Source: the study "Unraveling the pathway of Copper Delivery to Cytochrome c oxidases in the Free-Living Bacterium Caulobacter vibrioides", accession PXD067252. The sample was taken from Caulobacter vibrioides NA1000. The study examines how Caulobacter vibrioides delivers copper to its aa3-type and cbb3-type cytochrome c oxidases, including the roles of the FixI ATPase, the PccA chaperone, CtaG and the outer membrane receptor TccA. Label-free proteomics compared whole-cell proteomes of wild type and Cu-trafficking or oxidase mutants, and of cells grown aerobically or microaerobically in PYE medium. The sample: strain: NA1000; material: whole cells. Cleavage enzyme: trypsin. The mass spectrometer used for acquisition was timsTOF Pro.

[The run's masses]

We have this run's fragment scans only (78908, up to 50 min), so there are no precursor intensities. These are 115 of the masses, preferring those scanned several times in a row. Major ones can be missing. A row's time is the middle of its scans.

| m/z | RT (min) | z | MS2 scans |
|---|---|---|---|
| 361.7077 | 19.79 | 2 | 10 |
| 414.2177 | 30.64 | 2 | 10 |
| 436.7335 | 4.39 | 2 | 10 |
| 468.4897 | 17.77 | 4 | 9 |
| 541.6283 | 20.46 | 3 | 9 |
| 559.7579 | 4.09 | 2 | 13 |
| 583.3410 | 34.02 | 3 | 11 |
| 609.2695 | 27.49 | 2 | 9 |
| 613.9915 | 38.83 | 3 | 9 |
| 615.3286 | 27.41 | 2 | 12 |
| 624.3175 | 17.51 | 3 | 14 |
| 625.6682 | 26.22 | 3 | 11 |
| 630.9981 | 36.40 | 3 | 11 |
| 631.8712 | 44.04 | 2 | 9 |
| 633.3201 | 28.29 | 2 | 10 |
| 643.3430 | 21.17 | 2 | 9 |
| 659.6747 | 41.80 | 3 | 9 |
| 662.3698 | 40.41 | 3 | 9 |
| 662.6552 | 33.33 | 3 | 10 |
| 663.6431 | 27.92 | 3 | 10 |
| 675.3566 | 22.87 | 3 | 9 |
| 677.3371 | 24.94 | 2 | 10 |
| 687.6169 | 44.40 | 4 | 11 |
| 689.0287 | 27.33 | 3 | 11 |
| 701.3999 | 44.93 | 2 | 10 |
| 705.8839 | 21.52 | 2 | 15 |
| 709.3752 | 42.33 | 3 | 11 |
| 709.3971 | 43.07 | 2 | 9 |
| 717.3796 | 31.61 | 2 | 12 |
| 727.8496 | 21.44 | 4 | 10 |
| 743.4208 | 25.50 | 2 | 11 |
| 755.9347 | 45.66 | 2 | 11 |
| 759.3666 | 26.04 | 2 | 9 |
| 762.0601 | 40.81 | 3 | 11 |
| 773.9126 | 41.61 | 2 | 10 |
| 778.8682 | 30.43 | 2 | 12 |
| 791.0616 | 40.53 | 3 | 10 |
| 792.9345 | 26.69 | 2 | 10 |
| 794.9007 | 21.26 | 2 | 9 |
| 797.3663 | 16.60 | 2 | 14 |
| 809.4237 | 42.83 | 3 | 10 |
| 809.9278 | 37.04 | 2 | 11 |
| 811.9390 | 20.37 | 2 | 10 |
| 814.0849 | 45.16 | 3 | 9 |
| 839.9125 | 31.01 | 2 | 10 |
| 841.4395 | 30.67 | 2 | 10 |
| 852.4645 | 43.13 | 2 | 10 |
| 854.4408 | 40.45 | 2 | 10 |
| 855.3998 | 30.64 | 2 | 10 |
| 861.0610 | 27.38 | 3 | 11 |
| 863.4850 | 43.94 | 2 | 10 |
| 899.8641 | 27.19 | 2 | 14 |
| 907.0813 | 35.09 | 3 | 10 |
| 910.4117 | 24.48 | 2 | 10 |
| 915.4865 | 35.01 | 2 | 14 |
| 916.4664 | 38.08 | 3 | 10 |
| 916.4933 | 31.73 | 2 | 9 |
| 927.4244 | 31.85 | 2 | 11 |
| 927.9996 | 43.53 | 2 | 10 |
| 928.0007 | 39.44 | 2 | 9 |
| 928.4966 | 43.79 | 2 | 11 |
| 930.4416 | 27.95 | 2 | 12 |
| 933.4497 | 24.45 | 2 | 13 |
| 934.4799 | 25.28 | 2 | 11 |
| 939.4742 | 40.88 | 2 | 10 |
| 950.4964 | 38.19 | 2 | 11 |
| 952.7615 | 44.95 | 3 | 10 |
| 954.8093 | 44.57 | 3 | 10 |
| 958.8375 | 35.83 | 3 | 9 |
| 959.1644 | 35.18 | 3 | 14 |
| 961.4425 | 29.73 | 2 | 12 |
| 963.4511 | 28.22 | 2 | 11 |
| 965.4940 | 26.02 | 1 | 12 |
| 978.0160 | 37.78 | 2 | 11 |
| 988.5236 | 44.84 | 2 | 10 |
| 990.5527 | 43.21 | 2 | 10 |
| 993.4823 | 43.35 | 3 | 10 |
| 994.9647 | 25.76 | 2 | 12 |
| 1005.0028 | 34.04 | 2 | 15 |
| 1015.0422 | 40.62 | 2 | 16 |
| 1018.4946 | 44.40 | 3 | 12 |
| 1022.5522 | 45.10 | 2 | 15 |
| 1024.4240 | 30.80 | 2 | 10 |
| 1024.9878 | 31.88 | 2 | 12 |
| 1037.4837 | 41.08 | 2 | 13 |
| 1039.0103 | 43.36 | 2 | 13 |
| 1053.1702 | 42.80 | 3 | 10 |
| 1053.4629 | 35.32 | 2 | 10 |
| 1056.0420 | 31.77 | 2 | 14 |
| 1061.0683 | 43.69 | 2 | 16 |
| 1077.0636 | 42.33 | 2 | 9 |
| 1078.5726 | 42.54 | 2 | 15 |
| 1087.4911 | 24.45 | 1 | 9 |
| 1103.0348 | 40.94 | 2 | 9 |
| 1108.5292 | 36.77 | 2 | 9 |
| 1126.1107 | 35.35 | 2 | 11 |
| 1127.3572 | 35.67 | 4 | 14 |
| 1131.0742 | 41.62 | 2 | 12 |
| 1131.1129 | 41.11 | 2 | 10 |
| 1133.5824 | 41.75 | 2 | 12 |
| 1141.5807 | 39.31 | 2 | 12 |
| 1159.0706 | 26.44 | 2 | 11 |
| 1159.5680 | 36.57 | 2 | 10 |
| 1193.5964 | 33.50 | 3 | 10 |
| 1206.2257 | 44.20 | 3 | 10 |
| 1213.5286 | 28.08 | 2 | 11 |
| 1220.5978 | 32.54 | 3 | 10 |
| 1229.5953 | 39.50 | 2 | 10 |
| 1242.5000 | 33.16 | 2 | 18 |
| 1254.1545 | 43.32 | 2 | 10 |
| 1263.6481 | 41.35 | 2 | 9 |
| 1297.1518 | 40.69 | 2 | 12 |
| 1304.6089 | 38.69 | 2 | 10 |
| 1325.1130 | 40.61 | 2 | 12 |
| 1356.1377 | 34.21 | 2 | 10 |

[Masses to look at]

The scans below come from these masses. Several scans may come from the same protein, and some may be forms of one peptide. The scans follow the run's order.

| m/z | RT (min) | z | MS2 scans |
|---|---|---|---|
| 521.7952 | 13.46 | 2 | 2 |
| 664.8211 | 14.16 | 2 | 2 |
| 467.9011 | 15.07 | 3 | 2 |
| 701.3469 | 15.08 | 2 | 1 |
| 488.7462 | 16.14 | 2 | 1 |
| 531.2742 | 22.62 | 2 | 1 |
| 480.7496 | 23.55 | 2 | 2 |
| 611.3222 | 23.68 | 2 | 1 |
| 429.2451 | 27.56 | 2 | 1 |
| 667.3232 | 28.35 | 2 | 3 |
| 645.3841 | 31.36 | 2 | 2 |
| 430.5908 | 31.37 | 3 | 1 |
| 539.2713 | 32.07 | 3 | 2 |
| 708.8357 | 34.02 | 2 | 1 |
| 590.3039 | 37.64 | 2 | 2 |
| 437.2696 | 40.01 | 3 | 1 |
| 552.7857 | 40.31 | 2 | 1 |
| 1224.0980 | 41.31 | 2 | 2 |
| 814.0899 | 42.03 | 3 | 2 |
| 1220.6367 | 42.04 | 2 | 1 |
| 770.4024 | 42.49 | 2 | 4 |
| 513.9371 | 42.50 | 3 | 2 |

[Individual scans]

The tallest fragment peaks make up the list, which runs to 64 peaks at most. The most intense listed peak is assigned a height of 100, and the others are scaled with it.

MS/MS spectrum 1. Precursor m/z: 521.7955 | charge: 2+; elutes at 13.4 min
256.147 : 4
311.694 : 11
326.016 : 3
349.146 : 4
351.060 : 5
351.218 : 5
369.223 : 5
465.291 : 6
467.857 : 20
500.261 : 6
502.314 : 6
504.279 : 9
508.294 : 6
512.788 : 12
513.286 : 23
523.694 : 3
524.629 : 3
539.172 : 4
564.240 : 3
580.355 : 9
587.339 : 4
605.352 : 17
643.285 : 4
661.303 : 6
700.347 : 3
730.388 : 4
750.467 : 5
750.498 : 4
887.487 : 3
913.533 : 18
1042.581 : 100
Peak annotations:
1042.58,precursor
513.29,precursor-NH3(2+)
913.53,y7
605.35,y5-NH3
512.79,precursor-H2O(2+)
311.69,y5(2+)
508.29,y4-NH3
369.22,y3
750.47,y6
Suggested sequence: EYKPRPPR, probability 98%
Source protein: DEAD-box RNA helicase-like protein (CCNA_01546, A0A0H3C896)

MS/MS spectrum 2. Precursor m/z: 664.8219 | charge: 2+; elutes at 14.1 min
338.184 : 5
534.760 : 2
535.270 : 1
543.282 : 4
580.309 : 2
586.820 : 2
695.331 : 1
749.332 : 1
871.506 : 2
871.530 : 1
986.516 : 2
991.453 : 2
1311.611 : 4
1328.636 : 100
Peak annotations:
1328.64,precursor
338.18,y2
543.28,y8(2+)
991.45,b8
580.31,y4
534.76,y8-NH3(2+)
695.33,y5
749.33,b6
Suggested sequence: NEPHRDIEYR, probability 90%
Source protein: DEAD-box RNA helicase-like protein (CCNA_01546, A0A0H3C896)

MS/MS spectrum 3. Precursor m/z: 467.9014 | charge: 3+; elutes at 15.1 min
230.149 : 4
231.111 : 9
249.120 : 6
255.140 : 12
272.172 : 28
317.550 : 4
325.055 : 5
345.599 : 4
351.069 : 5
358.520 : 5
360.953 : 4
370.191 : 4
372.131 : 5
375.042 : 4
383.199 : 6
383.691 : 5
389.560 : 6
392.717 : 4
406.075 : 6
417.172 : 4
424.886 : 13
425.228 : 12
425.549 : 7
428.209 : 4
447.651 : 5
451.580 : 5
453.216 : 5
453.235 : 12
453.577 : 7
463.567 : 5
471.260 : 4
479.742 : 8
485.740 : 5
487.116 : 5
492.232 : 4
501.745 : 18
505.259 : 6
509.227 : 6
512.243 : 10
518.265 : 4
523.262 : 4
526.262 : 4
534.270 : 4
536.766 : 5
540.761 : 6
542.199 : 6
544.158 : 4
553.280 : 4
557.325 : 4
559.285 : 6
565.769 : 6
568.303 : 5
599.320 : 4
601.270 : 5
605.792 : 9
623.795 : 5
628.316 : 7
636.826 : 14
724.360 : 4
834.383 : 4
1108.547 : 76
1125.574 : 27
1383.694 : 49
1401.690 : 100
Peak annotations:
1401.69,precursor
1108.55,y9-NH3
272.17,y2
1125.57,y9
636.83,y10(2+)
424.89,y10(3+)
512.24,ERPE internal
628.32,y10-NH3(2+)
249.12,a2
383.20,y3-H2O
565.77,b9(2+)
383.69,y6-NH3(2+)
601.27,b5-H2O
492.23,b8-H2O(2+)
557.33,y4
526.26,y8-NH3(2+)
Suggested sequence: EFGERPEREPR, probability 90%
Source protein: DEAD-box RNA helicase-like protein (CCNA_01546, A0A0H3C896)

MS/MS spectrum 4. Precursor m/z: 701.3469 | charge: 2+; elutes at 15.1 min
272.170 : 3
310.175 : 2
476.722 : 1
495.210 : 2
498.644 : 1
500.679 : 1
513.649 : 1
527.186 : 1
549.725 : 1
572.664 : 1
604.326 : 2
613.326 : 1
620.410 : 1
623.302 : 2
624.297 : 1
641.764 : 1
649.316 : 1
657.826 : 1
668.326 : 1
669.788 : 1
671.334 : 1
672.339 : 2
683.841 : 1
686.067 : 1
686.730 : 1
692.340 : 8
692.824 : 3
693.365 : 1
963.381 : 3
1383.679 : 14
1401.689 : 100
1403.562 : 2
Peak annotations:
1401.69,precursor
692.34,precursor-H2O(2+)
272.17,y2
692.82,precursor-NH3(2+)
Suggested sequence: EFGERPEREPR, probability 60%
Source protein: DEAD-box RNA helicase-like protein (CCNA_01546, A0A0H3C896), if the peptide is right

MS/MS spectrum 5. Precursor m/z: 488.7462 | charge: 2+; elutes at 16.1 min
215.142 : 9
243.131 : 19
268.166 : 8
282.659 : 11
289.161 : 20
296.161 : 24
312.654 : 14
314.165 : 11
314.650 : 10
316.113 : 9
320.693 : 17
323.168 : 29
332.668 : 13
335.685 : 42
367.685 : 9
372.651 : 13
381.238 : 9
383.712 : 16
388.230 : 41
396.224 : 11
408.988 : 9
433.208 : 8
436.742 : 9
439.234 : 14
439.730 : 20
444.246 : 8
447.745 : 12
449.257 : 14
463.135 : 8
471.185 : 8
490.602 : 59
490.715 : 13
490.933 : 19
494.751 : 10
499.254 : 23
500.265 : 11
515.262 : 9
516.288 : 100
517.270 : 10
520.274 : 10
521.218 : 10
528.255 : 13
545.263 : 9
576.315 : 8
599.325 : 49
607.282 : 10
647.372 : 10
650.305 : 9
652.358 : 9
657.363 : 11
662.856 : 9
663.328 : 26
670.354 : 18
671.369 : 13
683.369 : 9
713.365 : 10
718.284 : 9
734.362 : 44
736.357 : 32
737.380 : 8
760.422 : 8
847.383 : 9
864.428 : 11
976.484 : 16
Peak annotations:
516.29,y4
599.33,y5-CH4SO
734.36,y6
335.69,y6-CH4SO(2+)
388.23,y3
663.33,y5
296.16,b3-H2O
289.16,y2
243.13,b2
976.48,precursor
215.14,a2
367.69,y6(2+)
Suggested sequence: ELAM(ox)QVNR, probability 99%
Source protein: DEAD-box RNA helicase-like protein (CCNA_01546, A0A0H3C896)

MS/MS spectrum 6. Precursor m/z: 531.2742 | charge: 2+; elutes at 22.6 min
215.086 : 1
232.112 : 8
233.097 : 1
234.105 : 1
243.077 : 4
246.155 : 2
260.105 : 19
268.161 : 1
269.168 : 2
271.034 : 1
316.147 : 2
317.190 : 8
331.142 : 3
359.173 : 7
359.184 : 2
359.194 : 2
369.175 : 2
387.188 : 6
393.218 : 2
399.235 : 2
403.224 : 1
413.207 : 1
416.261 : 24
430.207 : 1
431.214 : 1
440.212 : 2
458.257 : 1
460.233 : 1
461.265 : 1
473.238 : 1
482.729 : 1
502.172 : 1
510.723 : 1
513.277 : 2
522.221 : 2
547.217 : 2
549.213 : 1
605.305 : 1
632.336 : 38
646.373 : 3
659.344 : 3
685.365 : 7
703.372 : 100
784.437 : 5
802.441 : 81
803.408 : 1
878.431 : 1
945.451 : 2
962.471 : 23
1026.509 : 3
Peak annotations:
703.37,y7
802.44,y8
632.34,y6
416.26,y4
962.47,y9
260.11,b2
317.19,y3
232.11,a2
359.17,b3
685.37,y7-H2O
387.19,VATD internal
784.44,y8-H2O
331.14,C(cam)VA internal
945.45,y9-NH3
399.24,y4-NH3
513.28,y5-H2O
316.15,TDV internal
246.16,y2
430.21,b4
Suggested sequence: VC(cam)VATDVAAR, probability 99%
Source protein: DEAD-box RNA helicase-like protein (CCNA_01546, A0A0H3C896)

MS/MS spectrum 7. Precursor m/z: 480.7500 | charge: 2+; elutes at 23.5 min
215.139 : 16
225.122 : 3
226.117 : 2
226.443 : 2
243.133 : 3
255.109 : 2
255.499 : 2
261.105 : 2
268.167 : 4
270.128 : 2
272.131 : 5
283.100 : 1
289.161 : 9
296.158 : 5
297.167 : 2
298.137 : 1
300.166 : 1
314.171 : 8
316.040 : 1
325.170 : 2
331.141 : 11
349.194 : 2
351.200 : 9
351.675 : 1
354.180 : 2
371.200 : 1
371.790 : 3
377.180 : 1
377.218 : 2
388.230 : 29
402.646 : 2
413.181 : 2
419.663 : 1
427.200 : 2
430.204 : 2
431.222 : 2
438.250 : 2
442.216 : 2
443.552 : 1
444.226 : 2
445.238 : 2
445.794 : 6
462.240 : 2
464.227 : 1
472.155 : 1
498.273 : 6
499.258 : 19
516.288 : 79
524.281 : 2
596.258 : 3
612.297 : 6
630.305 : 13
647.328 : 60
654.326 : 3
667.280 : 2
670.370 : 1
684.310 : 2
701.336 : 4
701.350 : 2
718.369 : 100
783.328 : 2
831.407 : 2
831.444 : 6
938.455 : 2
Against scan 5, this peptide measures about 15.99 Da lighter. Shared peaks include that scan's b2, y2, y3 and y4. Moved by the same mass: scan 5's y5 to 647.33, y6 to 718.37.
Peak annotations:
718.37,y6
516.29,y4
647.33,y5
388.23,y3
499.26,y4-NH3
215.14,a2
630.31,y5-NH3
331.14,AMQ internal
289.16,y2
314.17,b3
831.44,y7
272.13,y2-NH3
296.16,b3-H2O
701.34,y6-NH3
654.33,b6-H2O
243.13,b2
225.12,b2-H2O
427.20,b4-H2O
444.23,LAMQ internal
371.20,y3-NH3
Suggested sequence: ELAMQVNR, probability 99%
Source protein: DEAD-box RNA helicase-like protein (CCNA_01546, A0A0H3C896)

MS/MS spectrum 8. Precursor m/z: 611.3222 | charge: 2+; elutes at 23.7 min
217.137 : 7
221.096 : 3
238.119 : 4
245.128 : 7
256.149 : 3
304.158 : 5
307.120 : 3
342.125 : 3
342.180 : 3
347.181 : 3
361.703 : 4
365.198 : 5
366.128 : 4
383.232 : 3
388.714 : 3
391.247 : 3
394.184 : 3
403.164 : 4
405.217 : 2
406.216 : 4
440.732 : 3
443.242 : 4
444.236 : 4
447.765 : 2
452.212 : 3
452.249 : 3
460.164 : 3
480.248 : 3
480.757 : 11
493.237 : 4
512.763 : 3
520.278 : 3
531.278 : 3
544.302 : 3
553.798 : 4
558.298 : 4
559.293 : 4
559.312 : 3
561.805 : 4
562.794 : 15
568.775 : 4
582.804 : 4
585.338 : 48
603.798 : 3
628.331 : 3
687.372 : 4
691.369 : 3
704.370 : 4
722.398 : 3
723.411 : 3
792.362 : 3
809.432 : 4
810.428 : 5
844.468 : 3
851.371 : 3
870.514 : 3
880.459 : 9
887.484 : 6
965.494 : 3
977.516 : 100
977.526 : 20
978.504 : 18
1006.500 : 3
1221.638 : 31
Peak annotations:
977.52,y9
585.34,y5
1221.64,precursor
562.79,y10(2+)
480.76,y9-NH3(2+)
880.46,y8
217.14,a2
245.13,b2
304.16,y2
704.37,y6-H2O
553.80,y10-H2O(2+)
361.70,y6(2+)
809.43,y7
342.18,b3
722.40,y6
440.73,y8(2+)
480.25,y9-H2O(2+)
405.22,y7(2+)
Suggested sequence: PFPASHPALER, probability 99%
Source protein: DEAD-box RNA helicase-like protein (CCNA_01546, A0A0H3C896)

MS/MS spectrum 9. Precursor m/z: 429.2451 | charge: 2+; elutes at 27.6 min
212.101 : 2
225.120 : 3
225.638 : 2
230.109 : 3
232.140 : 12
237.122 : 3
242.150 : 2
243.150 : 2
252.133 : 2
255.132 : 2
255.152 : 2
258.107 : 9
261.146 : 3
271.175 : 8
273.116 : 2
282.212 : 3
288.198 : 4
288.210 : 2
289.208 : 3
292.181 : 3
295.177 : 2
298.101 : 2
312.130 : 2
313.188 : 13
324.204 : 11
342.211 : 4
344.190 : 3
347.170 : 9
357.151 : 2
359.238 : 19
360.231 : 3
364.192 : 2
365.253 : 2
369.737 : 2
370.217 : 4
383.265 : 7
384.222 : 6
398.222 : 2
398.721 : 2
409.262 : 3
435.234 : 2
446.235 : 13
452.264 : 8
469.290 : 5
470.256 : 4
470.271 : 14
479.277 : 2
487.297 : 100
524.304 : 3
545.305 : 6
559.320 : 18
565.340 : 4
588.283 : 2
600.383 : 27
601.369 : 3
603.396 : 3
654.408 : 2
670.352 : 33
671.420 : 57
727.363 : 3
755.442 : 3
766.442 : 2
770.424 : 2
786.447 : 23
Peak annotations:
487.30,y4
671.42,y6
600.38,y5
786.45,y7
359.24,y3
470.27,y4-NH3
313.19,ALQ internal
258.11,b3
271.18,y2-NH3
384.22,ALQA internal
469.29,y4-H2O
288.20,y2
342.21,y3-NH3
230.11,a3
292.18,y5-NH3(2+)
242.15,LQ internal
Suggested sequence: ADALQALR, probability 99%
Source protein: DEAD-box RNA helicase-like protein (CCNA_01546, A0A0H3C896)

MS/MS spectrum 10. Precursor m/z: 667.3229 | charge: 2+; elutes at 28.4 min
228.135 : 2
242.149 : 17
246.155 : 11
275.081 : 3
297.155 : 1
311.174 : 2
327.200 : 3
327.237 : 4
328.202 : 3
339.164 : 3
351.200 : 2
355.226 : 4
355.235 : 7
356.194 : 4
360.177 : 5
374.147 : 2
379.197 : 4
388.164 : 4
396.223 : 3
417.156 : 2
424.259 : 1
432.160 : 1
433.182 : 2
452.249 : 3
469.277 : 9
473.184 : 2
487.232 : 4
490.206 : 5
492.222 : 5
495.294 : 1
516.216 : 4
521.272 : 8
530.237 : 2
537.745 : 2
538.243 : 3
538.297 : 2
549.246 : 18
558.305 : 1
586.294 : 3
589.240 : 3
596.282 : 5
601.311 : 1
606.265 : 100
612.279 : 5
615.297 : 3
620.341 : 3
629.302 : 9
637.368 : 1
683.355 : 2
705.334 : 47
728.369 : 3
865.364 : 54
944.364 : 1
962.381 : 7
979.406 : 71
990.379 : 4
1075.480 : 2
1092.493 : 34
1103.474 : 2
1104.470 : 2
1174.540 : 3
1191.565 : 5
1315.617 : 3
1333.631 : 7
Peak annotations:
606.27,y6
979.41,y9
865.36,y8
705.33,y7
1092.49,y10
549.25,y5
242.15,b3
246.16,y2
629.30,b6
469.28,b5
962.38,y9-NH3
1333.63,precursor
355.24,b4
492.22,y4
612.28,b6-NH3
596.28,y11(2+)
1191.57,y11
490.21,y9(2+)
327.24,a4
487.23,VINC(cam) internal
388.16,INC(cam) internal
452.25,b5-NH3
589.24,y6-NH3
275.08,NC(cam) internal
1174.54,y11-NH3
728.37,b7
327.20,VIN internal
538.24,y10-NH3(2+)
228.14,IN internal
433.18,y8(2+)
537.75,y10-H2O(2+)
374.15,NC(cam)V internal
601.31,a6
Suggested sequence: AAVINC(cam)VGGMDAR, probability 99%
Source protein: DEAD-box RNA helicase-like protein (CCNA_01546, A0A0H3C896)

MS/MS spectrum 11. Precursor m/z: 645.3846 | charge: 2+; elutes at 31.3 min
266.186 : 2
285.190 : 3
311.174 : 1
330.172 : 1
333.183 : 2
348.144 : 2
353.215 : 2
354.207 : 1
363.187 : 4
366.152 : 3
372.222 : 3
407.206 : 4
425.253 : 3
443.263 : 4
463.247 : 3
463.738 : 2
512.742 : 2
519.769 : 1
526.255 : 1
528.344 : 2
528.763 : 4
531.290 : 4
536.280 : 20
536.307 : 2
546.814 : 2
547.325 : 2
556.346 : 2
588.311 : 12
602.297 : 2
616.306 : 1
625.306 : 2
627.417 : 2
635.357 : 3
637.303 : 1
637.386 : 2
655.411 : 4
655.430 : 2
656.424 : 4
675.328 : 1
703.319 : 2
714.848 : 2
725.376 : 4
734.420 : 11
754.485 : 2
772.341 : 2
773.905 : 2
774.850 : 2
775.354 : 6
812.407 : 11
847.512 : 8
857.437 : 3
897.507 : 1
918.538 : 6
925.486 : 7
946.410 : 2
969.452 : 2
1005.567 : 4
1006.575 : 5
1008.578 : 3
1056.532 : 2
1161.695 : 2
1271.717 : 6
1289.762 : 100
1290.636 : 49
Peak annotations:
1289.76,precursor
536.28,y4
734.42,y6
847.51,y7
918.54,y8
655.41,b7
443.26,b5
1005.57,y9
285.19,b3
635.36,y5
425.25,b5-H2O
372.22,b4
627.42,a7
556.35,b6
754.49,b8
354.21,b4-H2O
Suggested sequence: KGVSALVVPYTR, probability 99%
Source protein: DEAD-box RNA helicase-like protein (CCNA_01546, A0A0H3C896)

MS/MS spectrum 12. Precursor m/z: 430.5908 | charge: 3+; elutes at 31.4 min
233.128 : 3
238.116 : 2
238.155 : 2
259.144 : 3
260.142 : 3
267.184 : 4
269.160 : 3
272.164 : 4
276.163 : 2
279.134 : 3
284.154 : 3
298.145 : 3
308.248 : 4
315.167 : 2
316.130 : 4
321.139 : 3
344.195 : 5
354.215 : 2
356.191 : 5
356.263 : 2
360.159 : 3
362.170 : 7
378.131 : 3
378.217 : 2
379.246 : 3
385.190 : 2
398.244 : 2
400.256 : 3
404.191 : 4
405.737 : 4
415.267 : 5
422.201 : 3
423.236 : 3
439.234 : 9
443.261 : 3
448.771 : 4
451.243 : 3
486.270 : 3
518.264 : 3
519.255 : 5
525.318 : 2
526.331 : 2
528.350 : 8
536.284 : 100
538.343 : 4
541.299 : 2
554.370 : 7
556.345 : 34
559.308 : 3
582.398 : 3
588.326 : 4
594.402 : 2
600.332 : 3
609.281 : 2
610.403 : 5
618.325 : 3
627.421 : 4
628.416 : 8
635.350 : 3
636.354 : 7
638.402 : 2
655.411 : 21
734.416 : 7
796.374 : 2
Same neutral mass as scan 11, at another charge and at about the same time. Shared peaks include that scan's b5, b6, b7, y4, y5 and y6.
Peak annotations:
536.28,y4
556.35,b6
655.41,b7
439.23,y3
528.35,a6
362.17,PYT internal
734.42,y6
415.27,a5
519.26,y4-NH3
627.42,a7
538.34,b6-H2O
267.18,b3-H2O
422.20,y3-NH3
443.26,b5
518.26,y4-H2O
618.33,y5-NH3
635.35,y5
259.14,y2-NH3
276.16,y2
315.17,GVSA internal
354.22,b4-H2O
Suggested sequence: KGVSALVVPYTR, probability 99%
Source protein: DEAD-box RNA helicase-like protein (CCNA_01546, A0A0H3C896)

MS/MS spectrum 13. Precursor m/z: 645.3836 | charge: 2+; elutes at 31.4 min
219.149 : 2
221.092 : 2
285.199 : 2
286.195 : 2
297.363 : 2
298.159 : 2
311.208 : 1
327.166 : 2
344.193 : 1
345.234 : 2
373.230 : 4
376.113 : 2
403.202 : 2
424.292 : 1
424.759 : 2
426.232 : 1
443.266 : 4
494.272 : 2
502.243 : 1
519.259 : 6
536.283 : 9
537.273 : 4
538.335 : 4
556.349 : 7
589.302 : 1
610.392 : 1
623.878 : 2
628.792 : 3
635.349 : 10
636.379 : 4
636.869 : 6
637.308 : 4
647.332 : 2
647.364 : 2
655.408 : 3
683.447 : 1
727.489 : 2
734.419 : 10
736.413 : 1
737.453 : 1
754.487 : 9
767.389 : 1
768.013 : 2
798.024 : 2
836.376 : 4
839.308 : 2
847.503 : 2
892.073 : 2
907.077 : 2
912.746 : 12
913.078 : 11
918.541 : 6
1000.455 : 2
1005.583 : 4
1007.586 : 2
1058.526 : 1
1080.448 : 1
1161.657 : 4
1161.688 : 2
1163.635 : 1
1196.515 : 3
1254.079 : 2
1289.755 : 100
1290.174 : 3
The same precursor as scan 11 and at about the same time. Recurring here: scan 11's b7, b8, y4, y5, y6, y7, y8 and y9.
Peak annotations:
1289.76,precursor
734.42,y6
635.35,y5
754.49,b8
536.28,y4
556.35,b6
918.54,y8
519.26,y4-NH3
636.87,precursor-NH3(2+)
1161.66,y11
443.27,b5
538.34,b6-H2O
1005.58,y9
636.38,precursor-H2O(2+)
655.41,b7
847.50,y7
426.23,b5-NH3
737.45,b8-NH3
Suggested sequence: KGVSALVVPYTR, probability 99%
Source protein: DEAD-box RNA helicase-like protein (CCNA_01546, A0A0H3C896)

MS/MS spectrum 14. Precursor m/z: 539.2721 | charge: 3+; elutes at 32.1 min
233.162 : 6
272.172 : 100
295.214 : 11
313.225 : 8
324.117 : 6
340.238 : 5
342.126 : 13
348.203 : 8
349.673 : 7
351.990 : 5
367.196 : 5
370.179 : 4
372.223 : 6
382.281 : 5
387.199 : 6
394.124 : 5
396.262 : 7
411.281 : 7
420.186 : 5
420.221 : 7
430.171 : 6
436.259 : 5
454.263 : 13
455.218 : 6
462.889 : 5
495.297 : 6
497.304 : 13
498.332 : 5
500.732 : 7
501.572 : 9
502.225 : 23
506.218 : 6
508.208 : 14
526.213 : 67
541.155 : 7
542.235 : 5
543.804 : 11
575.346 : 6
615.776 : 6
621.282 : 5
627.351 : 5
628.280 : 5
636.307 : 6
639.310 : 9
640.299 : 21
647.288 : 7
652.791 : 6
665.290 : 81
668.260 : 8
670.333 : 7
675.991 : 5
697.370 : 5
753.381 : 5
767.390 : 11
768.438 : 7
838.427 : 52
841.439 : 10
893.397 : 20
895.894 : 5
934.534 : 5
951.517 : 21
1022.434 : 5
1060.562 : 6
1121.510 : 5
Peak annotations:
272.17,y2
665.29,y5
526.21,PSPED internal
838.43,b8
502.23,y4
951.52,b9
893.40,y7
497.30,b5
295.21,b3-H2O
313.23,b3
647.29,y5-H2O
387.20,y3
394.12,YDD internal
1022.43,y8
370.18,y3-NH3
Suggested sequence: AKLPSPEDIYDDPR, probability 99%
Source protein: DEAD-box RNA helicase-like protein (CCNA_01546, A0A0H3C896)

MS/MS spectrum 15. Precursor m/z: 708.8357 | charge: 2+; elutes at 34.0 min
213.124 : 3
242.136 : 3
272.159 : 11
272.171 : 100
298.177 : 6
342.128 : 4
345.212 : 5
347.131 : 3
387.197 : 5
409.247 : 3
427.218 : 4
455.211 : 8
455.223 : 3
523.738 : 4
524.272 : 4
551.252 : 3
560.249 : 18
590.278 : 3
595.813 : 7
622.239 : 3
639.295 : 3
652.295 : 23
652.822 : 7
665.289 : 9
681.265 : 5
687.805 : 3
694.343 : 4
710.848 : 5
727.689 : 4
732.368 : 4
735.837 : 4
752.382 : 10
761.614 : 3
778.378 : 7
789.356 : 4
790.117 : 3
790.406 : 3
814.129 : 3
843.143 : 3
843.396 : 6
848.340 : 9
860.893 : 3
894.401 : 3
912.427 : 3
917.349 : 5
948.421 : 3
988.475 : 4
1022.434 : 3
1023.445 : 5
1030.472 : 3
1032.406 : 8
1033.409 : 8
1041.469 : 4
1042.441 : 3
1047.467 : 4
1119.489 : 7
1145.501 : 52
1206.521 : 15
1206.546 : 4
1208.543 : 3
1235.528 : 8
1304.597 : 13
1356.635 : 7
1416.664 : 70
Compared with scan 14, the neutral mass is about 199.14 Da lighter. Shared peaks include that scan's y2, y3, y5 and y8. Moved by the same mass: scan 14's b8 to 639.30 (b6 here), b9 to 752.38 (b7 here).
Peak annotations:
272.17,y2
1416.66,precursor
1145.50,b10
652.30,y11(2+)
560.25,y9(2+)
1206.52,y10
752.38,b7
665.29,y5
455.21,PEDI internal
778.38,y6
1119.49,y9
298.18,b3
387.20,y3
524.27,b5
342.13,PED internal
1022.43,y8
1030.47,b9
639.30,b6
551.25,y9-H2O(2+)
Suggested sequence: LPSPEDIYDDPR, probability 99%
Source protein: DEAD-box RNA helicase-like protein (CCNA_01546, A0A0H3C896)

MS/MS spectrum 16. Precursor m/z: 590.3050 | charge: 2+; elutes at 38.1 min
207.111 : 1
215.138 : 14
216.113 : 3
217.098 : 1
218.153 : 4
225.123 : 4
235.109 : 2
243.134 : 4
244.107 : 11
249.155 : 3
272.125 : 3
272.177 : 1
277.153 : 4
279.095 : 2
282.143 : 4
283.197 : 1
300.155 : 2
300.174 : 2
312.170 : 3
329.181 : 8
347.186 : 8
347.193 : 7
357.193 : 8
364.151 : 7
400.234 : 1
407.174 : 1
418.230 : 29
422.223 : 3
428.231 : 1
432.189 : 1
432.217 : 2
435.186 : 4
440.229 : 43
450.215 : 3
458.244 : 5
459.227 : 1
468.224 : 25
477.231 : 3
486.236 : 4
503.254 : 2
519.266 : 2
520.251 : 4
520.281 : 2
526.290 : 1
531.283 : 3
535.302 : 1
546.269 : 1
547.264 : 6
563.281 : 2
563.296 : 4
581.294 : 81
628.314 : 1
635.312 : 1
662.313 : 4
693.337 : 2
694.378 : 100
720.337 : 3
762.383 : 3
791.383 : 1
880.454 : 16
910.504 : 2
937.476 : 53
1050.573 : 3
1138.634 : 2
Peak annotations:
694.38,y6
581.29,y5
937.48,y8
418.23,y4
468.22,b4-H2O
880.45,y7
215.14,a2
244.11,GW internal
357.19,LGW internal
329.18,y3-H2O
347.19,y3
364.15,YAE internal
458.24,a4
277.15,LY internal
225.12,b2-H2O
435.19,YAEA internal
243.13,b2
486.24,b4
282.14,b3-H2O
218.15,y2
477.23,LYAE internal
762.38,b6
272.13,AEA internal
1050.57,y9
216.11,GW-CO internal
563.28,y5-H2O
300.16,b3
235.11,YA internal
432.22,y7-NH3(2+)
207.11,YA-CO internal
Suggested sequence: ELGWLYAEAK, probability 99%
Source protein: DEAD-box RNA helicase-like protein (CCNA_01546, A0A0H3C896)

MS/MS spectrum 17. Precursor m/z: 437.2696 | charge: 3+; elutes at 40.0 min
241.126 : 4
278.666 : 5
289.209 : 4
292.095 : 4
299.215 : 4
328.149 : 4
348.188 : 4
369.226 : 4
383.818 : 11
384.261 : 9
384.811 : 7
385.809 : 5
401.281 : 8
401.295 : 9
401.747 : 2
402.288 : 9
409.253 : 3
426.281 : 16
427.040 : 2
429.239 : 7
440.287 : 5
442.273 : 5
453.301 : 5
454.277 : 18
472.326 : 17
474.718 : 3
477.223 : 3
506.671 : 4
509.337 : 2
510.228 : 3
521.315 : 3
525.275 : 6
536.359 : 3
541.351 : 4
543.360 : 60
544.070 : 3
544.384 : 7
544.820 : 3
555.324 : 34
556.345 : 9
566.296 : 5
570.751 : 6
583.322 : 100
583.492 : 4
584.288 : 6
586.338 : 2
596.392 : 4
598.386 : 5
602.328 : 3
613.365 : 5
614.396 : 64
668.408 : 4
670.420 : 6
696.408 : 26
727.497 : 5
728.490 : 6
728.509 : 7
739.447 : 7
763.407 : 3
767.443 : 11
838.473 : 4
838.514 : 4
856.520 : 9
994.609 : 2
Peak annotations:
583.32,b5
614.40,y6
543.36,y5
555.32,a5
696.41,b6
454.28,b4
472.33,y4
426.28,a4
767.44,b7
856.52,y8
384.26,y3-NH3
401.28,y3
739.45,a7
566.30,b5-NH3
727.50,y7
241.13,b2-NH3
838.47,b8
838.51,y8-H2O
668.41,a6
Suggested sequence: RTPVEIAAALIR, probability 99%
Source protein: DEAD-box RNA helicase-like protein (CCNA_01546, A0A0H3C896)

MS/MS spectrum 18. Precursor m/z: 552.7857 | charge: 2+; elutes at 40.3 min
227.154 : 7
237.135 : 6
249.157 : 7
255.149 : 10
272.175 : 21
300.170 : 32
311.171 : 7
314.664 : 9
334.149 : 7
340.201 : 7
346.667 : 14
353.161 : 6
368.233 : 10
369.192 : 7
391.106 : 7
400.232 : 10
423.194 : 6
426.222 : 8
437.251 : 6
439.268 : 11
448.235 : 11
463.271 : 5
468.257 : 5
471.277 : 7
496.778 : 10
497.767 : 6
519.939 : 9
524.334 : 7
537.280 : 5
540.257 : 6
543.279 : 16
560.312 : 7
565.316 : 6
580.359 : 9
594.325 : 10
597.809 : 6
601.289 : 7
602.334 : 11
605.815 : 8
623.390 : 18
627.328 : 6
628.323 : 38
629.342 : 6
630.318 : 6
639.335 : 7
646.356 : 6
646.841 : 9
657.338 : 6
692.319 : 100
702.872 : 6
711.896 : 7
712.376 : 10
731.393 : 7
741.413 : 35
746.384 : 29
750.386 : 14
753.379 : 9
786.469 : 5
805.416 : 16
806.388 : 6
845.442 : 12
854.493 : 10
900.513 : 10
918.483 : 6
Peak annotations:
692.32,y5
628.32,y5-CH4SO
300.17,b2
272.18,a2
805.42,y6
346.67,y5(2+)
448.24,y3
854.49,y7-CH4SO
314.66,y5-CH4SO(2+)
639.34,b5-H2O
918.48,y7
657.34,b5
Suggested sequence: WLIPM(ox)IC(cam)R, probability 95%
Source protein: DEAD-box RNA helicase-like protein (CCNA_01546, A0A0H3C896)
Further peaks fit a co-eluting peptide: ALKPGGVYLVLDHVADAGSGLR (4+, m/z 552.81): y6 560.31, b7 623.39, y8 746.38, y9 845.44

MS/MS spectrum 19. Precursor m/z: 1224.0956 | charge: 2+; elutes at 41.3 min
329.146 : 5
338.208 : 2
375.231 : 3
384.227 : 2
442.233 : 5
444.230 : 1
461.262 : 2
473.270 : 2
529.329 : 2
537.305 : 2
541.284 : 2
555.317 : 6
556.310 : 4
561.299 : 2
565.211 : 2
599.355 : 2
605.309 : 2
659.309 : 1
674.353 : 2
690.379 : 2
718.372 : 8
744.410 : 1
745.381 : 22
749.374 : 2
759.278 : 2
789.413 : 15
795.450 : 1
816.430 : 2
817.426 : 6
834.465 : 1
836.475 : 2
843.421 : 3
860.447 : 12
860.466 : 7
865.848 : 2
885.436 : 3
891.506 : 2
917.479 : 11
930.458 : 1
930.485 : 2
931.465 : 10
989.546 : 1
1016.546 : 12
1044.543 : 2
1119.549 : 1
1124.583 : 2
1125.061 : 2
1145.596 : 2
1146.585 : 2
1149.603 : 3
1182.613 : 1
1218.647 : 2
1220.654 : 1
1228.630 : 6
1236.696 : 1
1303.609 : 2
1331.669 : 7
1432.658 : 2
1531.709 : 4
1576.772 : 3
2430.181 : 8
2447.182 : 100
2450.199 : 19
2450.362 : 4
Peak annotations:
2447.18,precursor
745.38,y7
789.41,b7
1016.55,b10
860.45,b8
917.48,b9
718.37,b6
1331.67,b13
555.32,b5
329.15,b3
442.23,b4
375.23,y3
843.42,b8-NH3
690.38,a6
1145.60,b11
537.31,b5-H2O
816.43,y8
561.30,y5
930.46,y10
Suggested sequence: AEQLLYAAGVEADWGGAPSADSIR, probability 99%
Source protein: DEAD-box RNA helicase-like protein (CCNA_01546, A0A0H3C896)

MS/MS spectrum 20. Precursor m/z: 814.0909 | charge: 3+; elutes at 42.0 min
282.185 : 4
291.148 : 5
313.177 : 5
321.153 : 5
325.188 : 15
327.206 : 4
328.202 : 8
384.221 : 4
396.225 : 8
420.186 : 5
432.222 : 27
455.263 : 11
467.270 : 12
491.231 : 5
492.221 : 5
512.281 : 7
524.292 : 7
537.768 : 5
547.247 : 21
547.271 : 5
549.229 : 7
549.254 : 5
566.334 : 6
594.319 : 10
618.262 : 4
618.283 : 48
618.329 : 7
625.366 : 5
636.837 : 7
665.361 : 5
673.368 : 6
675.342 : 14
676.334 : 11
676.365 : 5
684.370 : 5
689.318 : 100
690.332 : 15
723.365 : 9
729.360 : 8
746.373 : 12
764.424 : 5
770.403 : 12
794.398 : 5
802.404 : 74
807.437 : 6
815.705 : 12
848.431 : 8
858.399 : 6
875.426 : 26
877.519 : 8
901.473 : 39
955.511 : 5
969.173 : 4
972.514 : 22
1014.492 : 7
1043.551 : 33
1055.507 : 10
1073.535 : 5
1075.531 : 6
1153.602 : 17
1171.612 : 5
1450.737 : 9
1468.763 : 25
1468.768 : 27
Peak annotations:
689.32,y7
802.40,y8
618.28,y6
901.47,y9
1043.55,y11
1468.77,y15
432.22,y4
875.43,b9
1468.76,b15
972.51,y10
547.25,y5
1153.60,y12-H2O
325.19,PVQ internal
675.34,b7
746.37,b8
455.26,b5
1055.51,b11-H2O
1450.74,b15-H2O
729.36,b8-NH3
396.23,PVQA internal
512.28,b6
858.40,b9-NH3
566.33,PVQAAV internal
684.37,y14(2+)
1073.54,b11
1171.61,y12
420.19,AQGY internal
327.21,b4
384.22,LAAQ internal
Suggested sequence: ALAAQGYAEPTPVQAAVLAADAADR, probability 99%
Source protein: DEAD-box RNA helicase-like protein (CCNA_01546, A0A0H3C896)

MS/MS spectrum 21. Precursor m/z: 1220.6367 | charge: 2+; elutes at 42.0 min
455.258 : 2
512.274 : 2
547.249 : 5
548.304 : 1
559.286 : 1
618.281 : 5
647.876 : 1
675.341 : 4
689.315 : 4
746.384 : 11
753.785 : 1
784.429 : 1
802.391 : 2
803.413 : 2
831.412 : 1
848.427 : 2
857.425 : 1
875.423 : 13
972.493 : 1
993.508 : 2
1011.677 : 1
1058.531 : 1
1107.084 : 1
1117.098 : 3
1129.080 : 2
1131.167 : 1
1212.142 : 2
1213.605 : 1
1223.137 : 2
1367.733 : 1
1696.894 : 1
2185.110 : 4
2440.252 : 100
The same neutral mass as scan 20, in a different charge state and at about the same time. Shared peaks include scan 20's b6, b7, b8, b9, y5, y6, y7 and y8.
Peak annotations:
2440.25,precursor
875.42,b9
746.38,b8
618.28,y6
547.25,y5
675.34,b7
2185.11,y22
689.32,y7
512.27,b6
802.39,y8
993.51,y20(2+)
455.26,b5
857.43,b9-H2O
1367.73,y14
972.49,b10
Suggested sequence: ALAAQGYAEPTPVQAAVLAADAADR, probability 90%
Source protein: DEAD-box RNA helicase-like protein (CCNA_01546, A0A0H3C896)

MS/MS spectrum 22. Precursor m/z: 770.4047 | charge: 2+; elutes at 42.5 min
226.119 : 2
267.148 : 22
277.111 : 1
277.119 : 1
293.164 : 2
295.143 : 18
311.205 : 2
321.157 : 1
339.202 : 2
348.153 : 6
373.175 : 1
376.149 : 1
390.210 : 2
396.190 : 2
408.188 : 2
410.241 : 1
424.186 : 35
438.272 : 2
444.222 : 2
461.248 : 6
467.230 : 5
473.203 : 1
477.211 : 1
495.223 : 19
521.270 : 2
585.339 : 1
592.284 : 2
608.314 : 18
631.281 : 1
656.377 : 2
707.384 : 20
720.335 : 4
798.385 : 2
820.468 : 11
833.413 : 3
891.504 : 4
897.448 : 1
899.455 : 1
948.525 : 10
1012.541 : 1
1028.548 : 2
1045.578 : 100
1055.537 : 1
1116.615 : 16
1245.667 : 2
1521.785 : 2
Peak annotations:
1045.58,y10
424.19,b3
267.15,a2
707.38,y6
495.22,b4
608.31,y5
295.14,b2
1116.62,y11
820.47,y7
948.53,y9
348.15,FEA internal
461.25,y4
467.23,a4
720.34,b7
891.50,y8
833.41,b8
1245.67,y12
444.22,y4-NH3
226.12,APG internal
339.20,PGAL internal
438.27,PGALV internal
396.19,a3
1028.55,y10-NH3
390.21,y3
631.28,b6-H2O
477.21,b4-H2O
277.12,FE internal
585.34,PGALVF internal
Suggested sequence: FFEAPGALVFANTR, probability 99%
Source protein: DEAD-box RNA helicase-like protein (CCNA_01546, A0A0H3C896)

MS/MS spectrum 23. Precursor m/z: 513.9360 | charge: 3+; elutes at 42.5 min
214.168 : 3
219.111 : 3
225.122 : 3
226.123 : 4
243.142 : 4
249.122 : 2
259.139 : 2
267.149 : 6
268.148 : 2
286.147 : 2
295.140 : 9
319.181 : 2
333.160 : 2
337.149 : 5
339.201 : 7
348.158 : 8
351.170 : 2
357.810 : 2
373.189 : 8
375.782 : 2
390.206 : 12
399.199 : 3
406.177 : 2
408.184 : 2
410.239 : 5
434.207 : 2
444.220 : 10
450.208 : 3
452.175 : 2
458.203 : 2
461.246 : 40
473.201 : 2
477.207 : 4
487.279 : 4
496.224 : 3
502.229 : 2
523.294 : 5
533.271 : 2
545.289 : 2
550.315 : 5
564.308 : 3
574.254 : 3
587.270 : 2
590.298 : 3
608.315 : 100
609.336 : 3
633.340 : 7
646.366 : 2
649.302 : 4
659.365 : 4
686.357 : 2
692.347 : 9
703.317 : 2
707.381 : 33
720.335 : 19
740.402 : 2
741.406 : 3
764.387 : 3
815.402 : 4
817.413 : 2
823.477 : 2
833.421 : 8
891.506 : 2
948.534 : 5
The same neutral mass as scan 22, in a different charge state and at about the same time. Recurring here: scan 22's b7, b8, y3, y4, y5, y6, y8 and y9.
Peak annotations:
608.32,y5
461.25,y4
707.38,y6
720.34,b7
390.21,y3
444.22,y4-NH3
295.14,b2
348.16,FEA internal
833.42,b8
373.19,y3-NH3
339.20,PGAL internal
267.15,a2
523.29,y10(2+)
948.53,y9
649.30,b6
815.40,b8-H2O
477.21,b4-H2O
219.11,FA internal
590.30,y5-H2O
259.14,y2-NH3
891.51,y8
406.18,b3-H2O
Suggested sequence: FFEAPGALVFANTR, probability 99%
Source protein: DEAD-box RNA helicase-like protein (CCNA_01546, A0A0H3C896)

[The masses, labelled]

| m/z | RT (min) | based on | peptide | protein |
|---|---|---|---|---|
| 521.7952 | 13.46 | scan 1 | EYKPRPPR | DEAD-box RNA helicase-like protein (A0A0H3C896) |
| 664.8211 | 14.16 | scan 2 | NEPHRDIEYR | DEAD-box RNA helicase-like protein (A0A0H3C896) |
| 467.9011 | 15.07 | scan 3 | EFGERPEREPR | DEAD-box RNA helicase-like protein (A0A0H3C896) |
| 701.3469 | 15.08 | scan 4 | EFGERPEREPR (uncertain) | DEAD-box RNA helicase-like protein (A0A0H3C896), if the peptide is right |
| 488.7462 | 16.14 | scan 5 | ELAM(ox)QVNR | DEAD-box RNA helicase-like protein (A0A0H3C896) |
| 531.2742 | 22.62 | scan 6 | VC(cam)VATDVAAR | DEAD-box RNA helicase-like protein (A0A0H3C896) |
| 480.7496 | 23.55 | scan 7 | ELAMQVNR | DEAD-box RNA helicase-like protein (A0A0H3C896) |
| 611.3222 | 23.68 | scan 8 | PFPASHPALER | DEAD-box RNA helicase-like protein (A0A0H3C896) |
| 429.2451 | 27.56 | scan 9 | ADALQALR | DEAD-box RNA helicase-like protein (A0A0H3C896) |
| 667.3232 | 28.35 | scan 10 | AAVINC(cam)VGGMDAR | DEAD-box RNA helicase-like protein (A0A0H3C896) |
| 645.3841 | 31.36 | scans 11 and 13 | KGVSALVVPYTR | DEAD-box RNA helicase-like protein (A0A0H3C896) |
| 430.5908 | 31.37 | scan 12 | KGVSALVVPYTR | DEAD-box RNA helicase-like protein (A0A0H3C896) |
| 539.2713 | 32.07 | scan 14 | AKLPSPEDIYDDPR | DEAD-box RNA helicase-like protein (A0A0H3C896) |
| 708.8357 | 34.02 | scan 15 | LPSPEDIYDDPR | DEAD-box RNA helicase-like protein (A0A0H3C896) |
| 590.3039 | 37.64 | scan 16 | ELGWLYAEAK | DEAD-box RNA helicase-like protein (A0A0H3C896) |
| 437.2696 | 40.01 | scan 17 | RTPVEIAAALIR | DEAD-box RNA helicase-like protein (A0A0H3C896) |
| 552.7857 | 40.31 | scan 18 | WLIPM(ox)IC(cam)R | DEAD-box RNA helicase-like protein (A0A0H3C896) |
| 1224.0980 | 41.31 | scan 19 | AEQLLYAAGVEADWGGAPSADSIR | DEAD-box RNA helicase-like protein (A0A0H3C896) |
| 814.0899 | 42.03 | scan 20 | ALAAQGYAEPTPVQAAVLAADAADR | DEAD-box RNA helicase-like protein (A0A0H3C896) |
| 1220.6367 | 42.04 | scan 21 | ALAAQGYAEPTPVQAAVLAADAADR | DEAD-box RNA helicase-like protein (A0A0H3C896) |
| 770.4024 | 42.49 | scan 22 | FFEAPGALVFANTR | DEAD-box RNA helicase-like protein (A0A0H3C896) |
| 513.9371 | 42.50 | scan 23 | FFEAPGALVFANTR | DEAD-box RNA helicase-like protein (A0A0H3C896) |

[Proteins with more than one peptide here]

- Scans 1, 2, 3, 5, 6, 7, 8, 9, 10, 11, 12, 13, 14, 15, 16, 17, 18, 19, 20, 21, 22 and 23: 17 peptides of DEAD-box RNA helicase-like protein (CCNA_01546, A0A0H3C896). These scans cover residues 2-37, 84-114, 212-221, 240-253, 283-290, 296-305, 340-351, 355-378, 410-421, 425-438, 455-465, 488-495 and 571-578 of its 741 residues. Scan 4 may belong here too.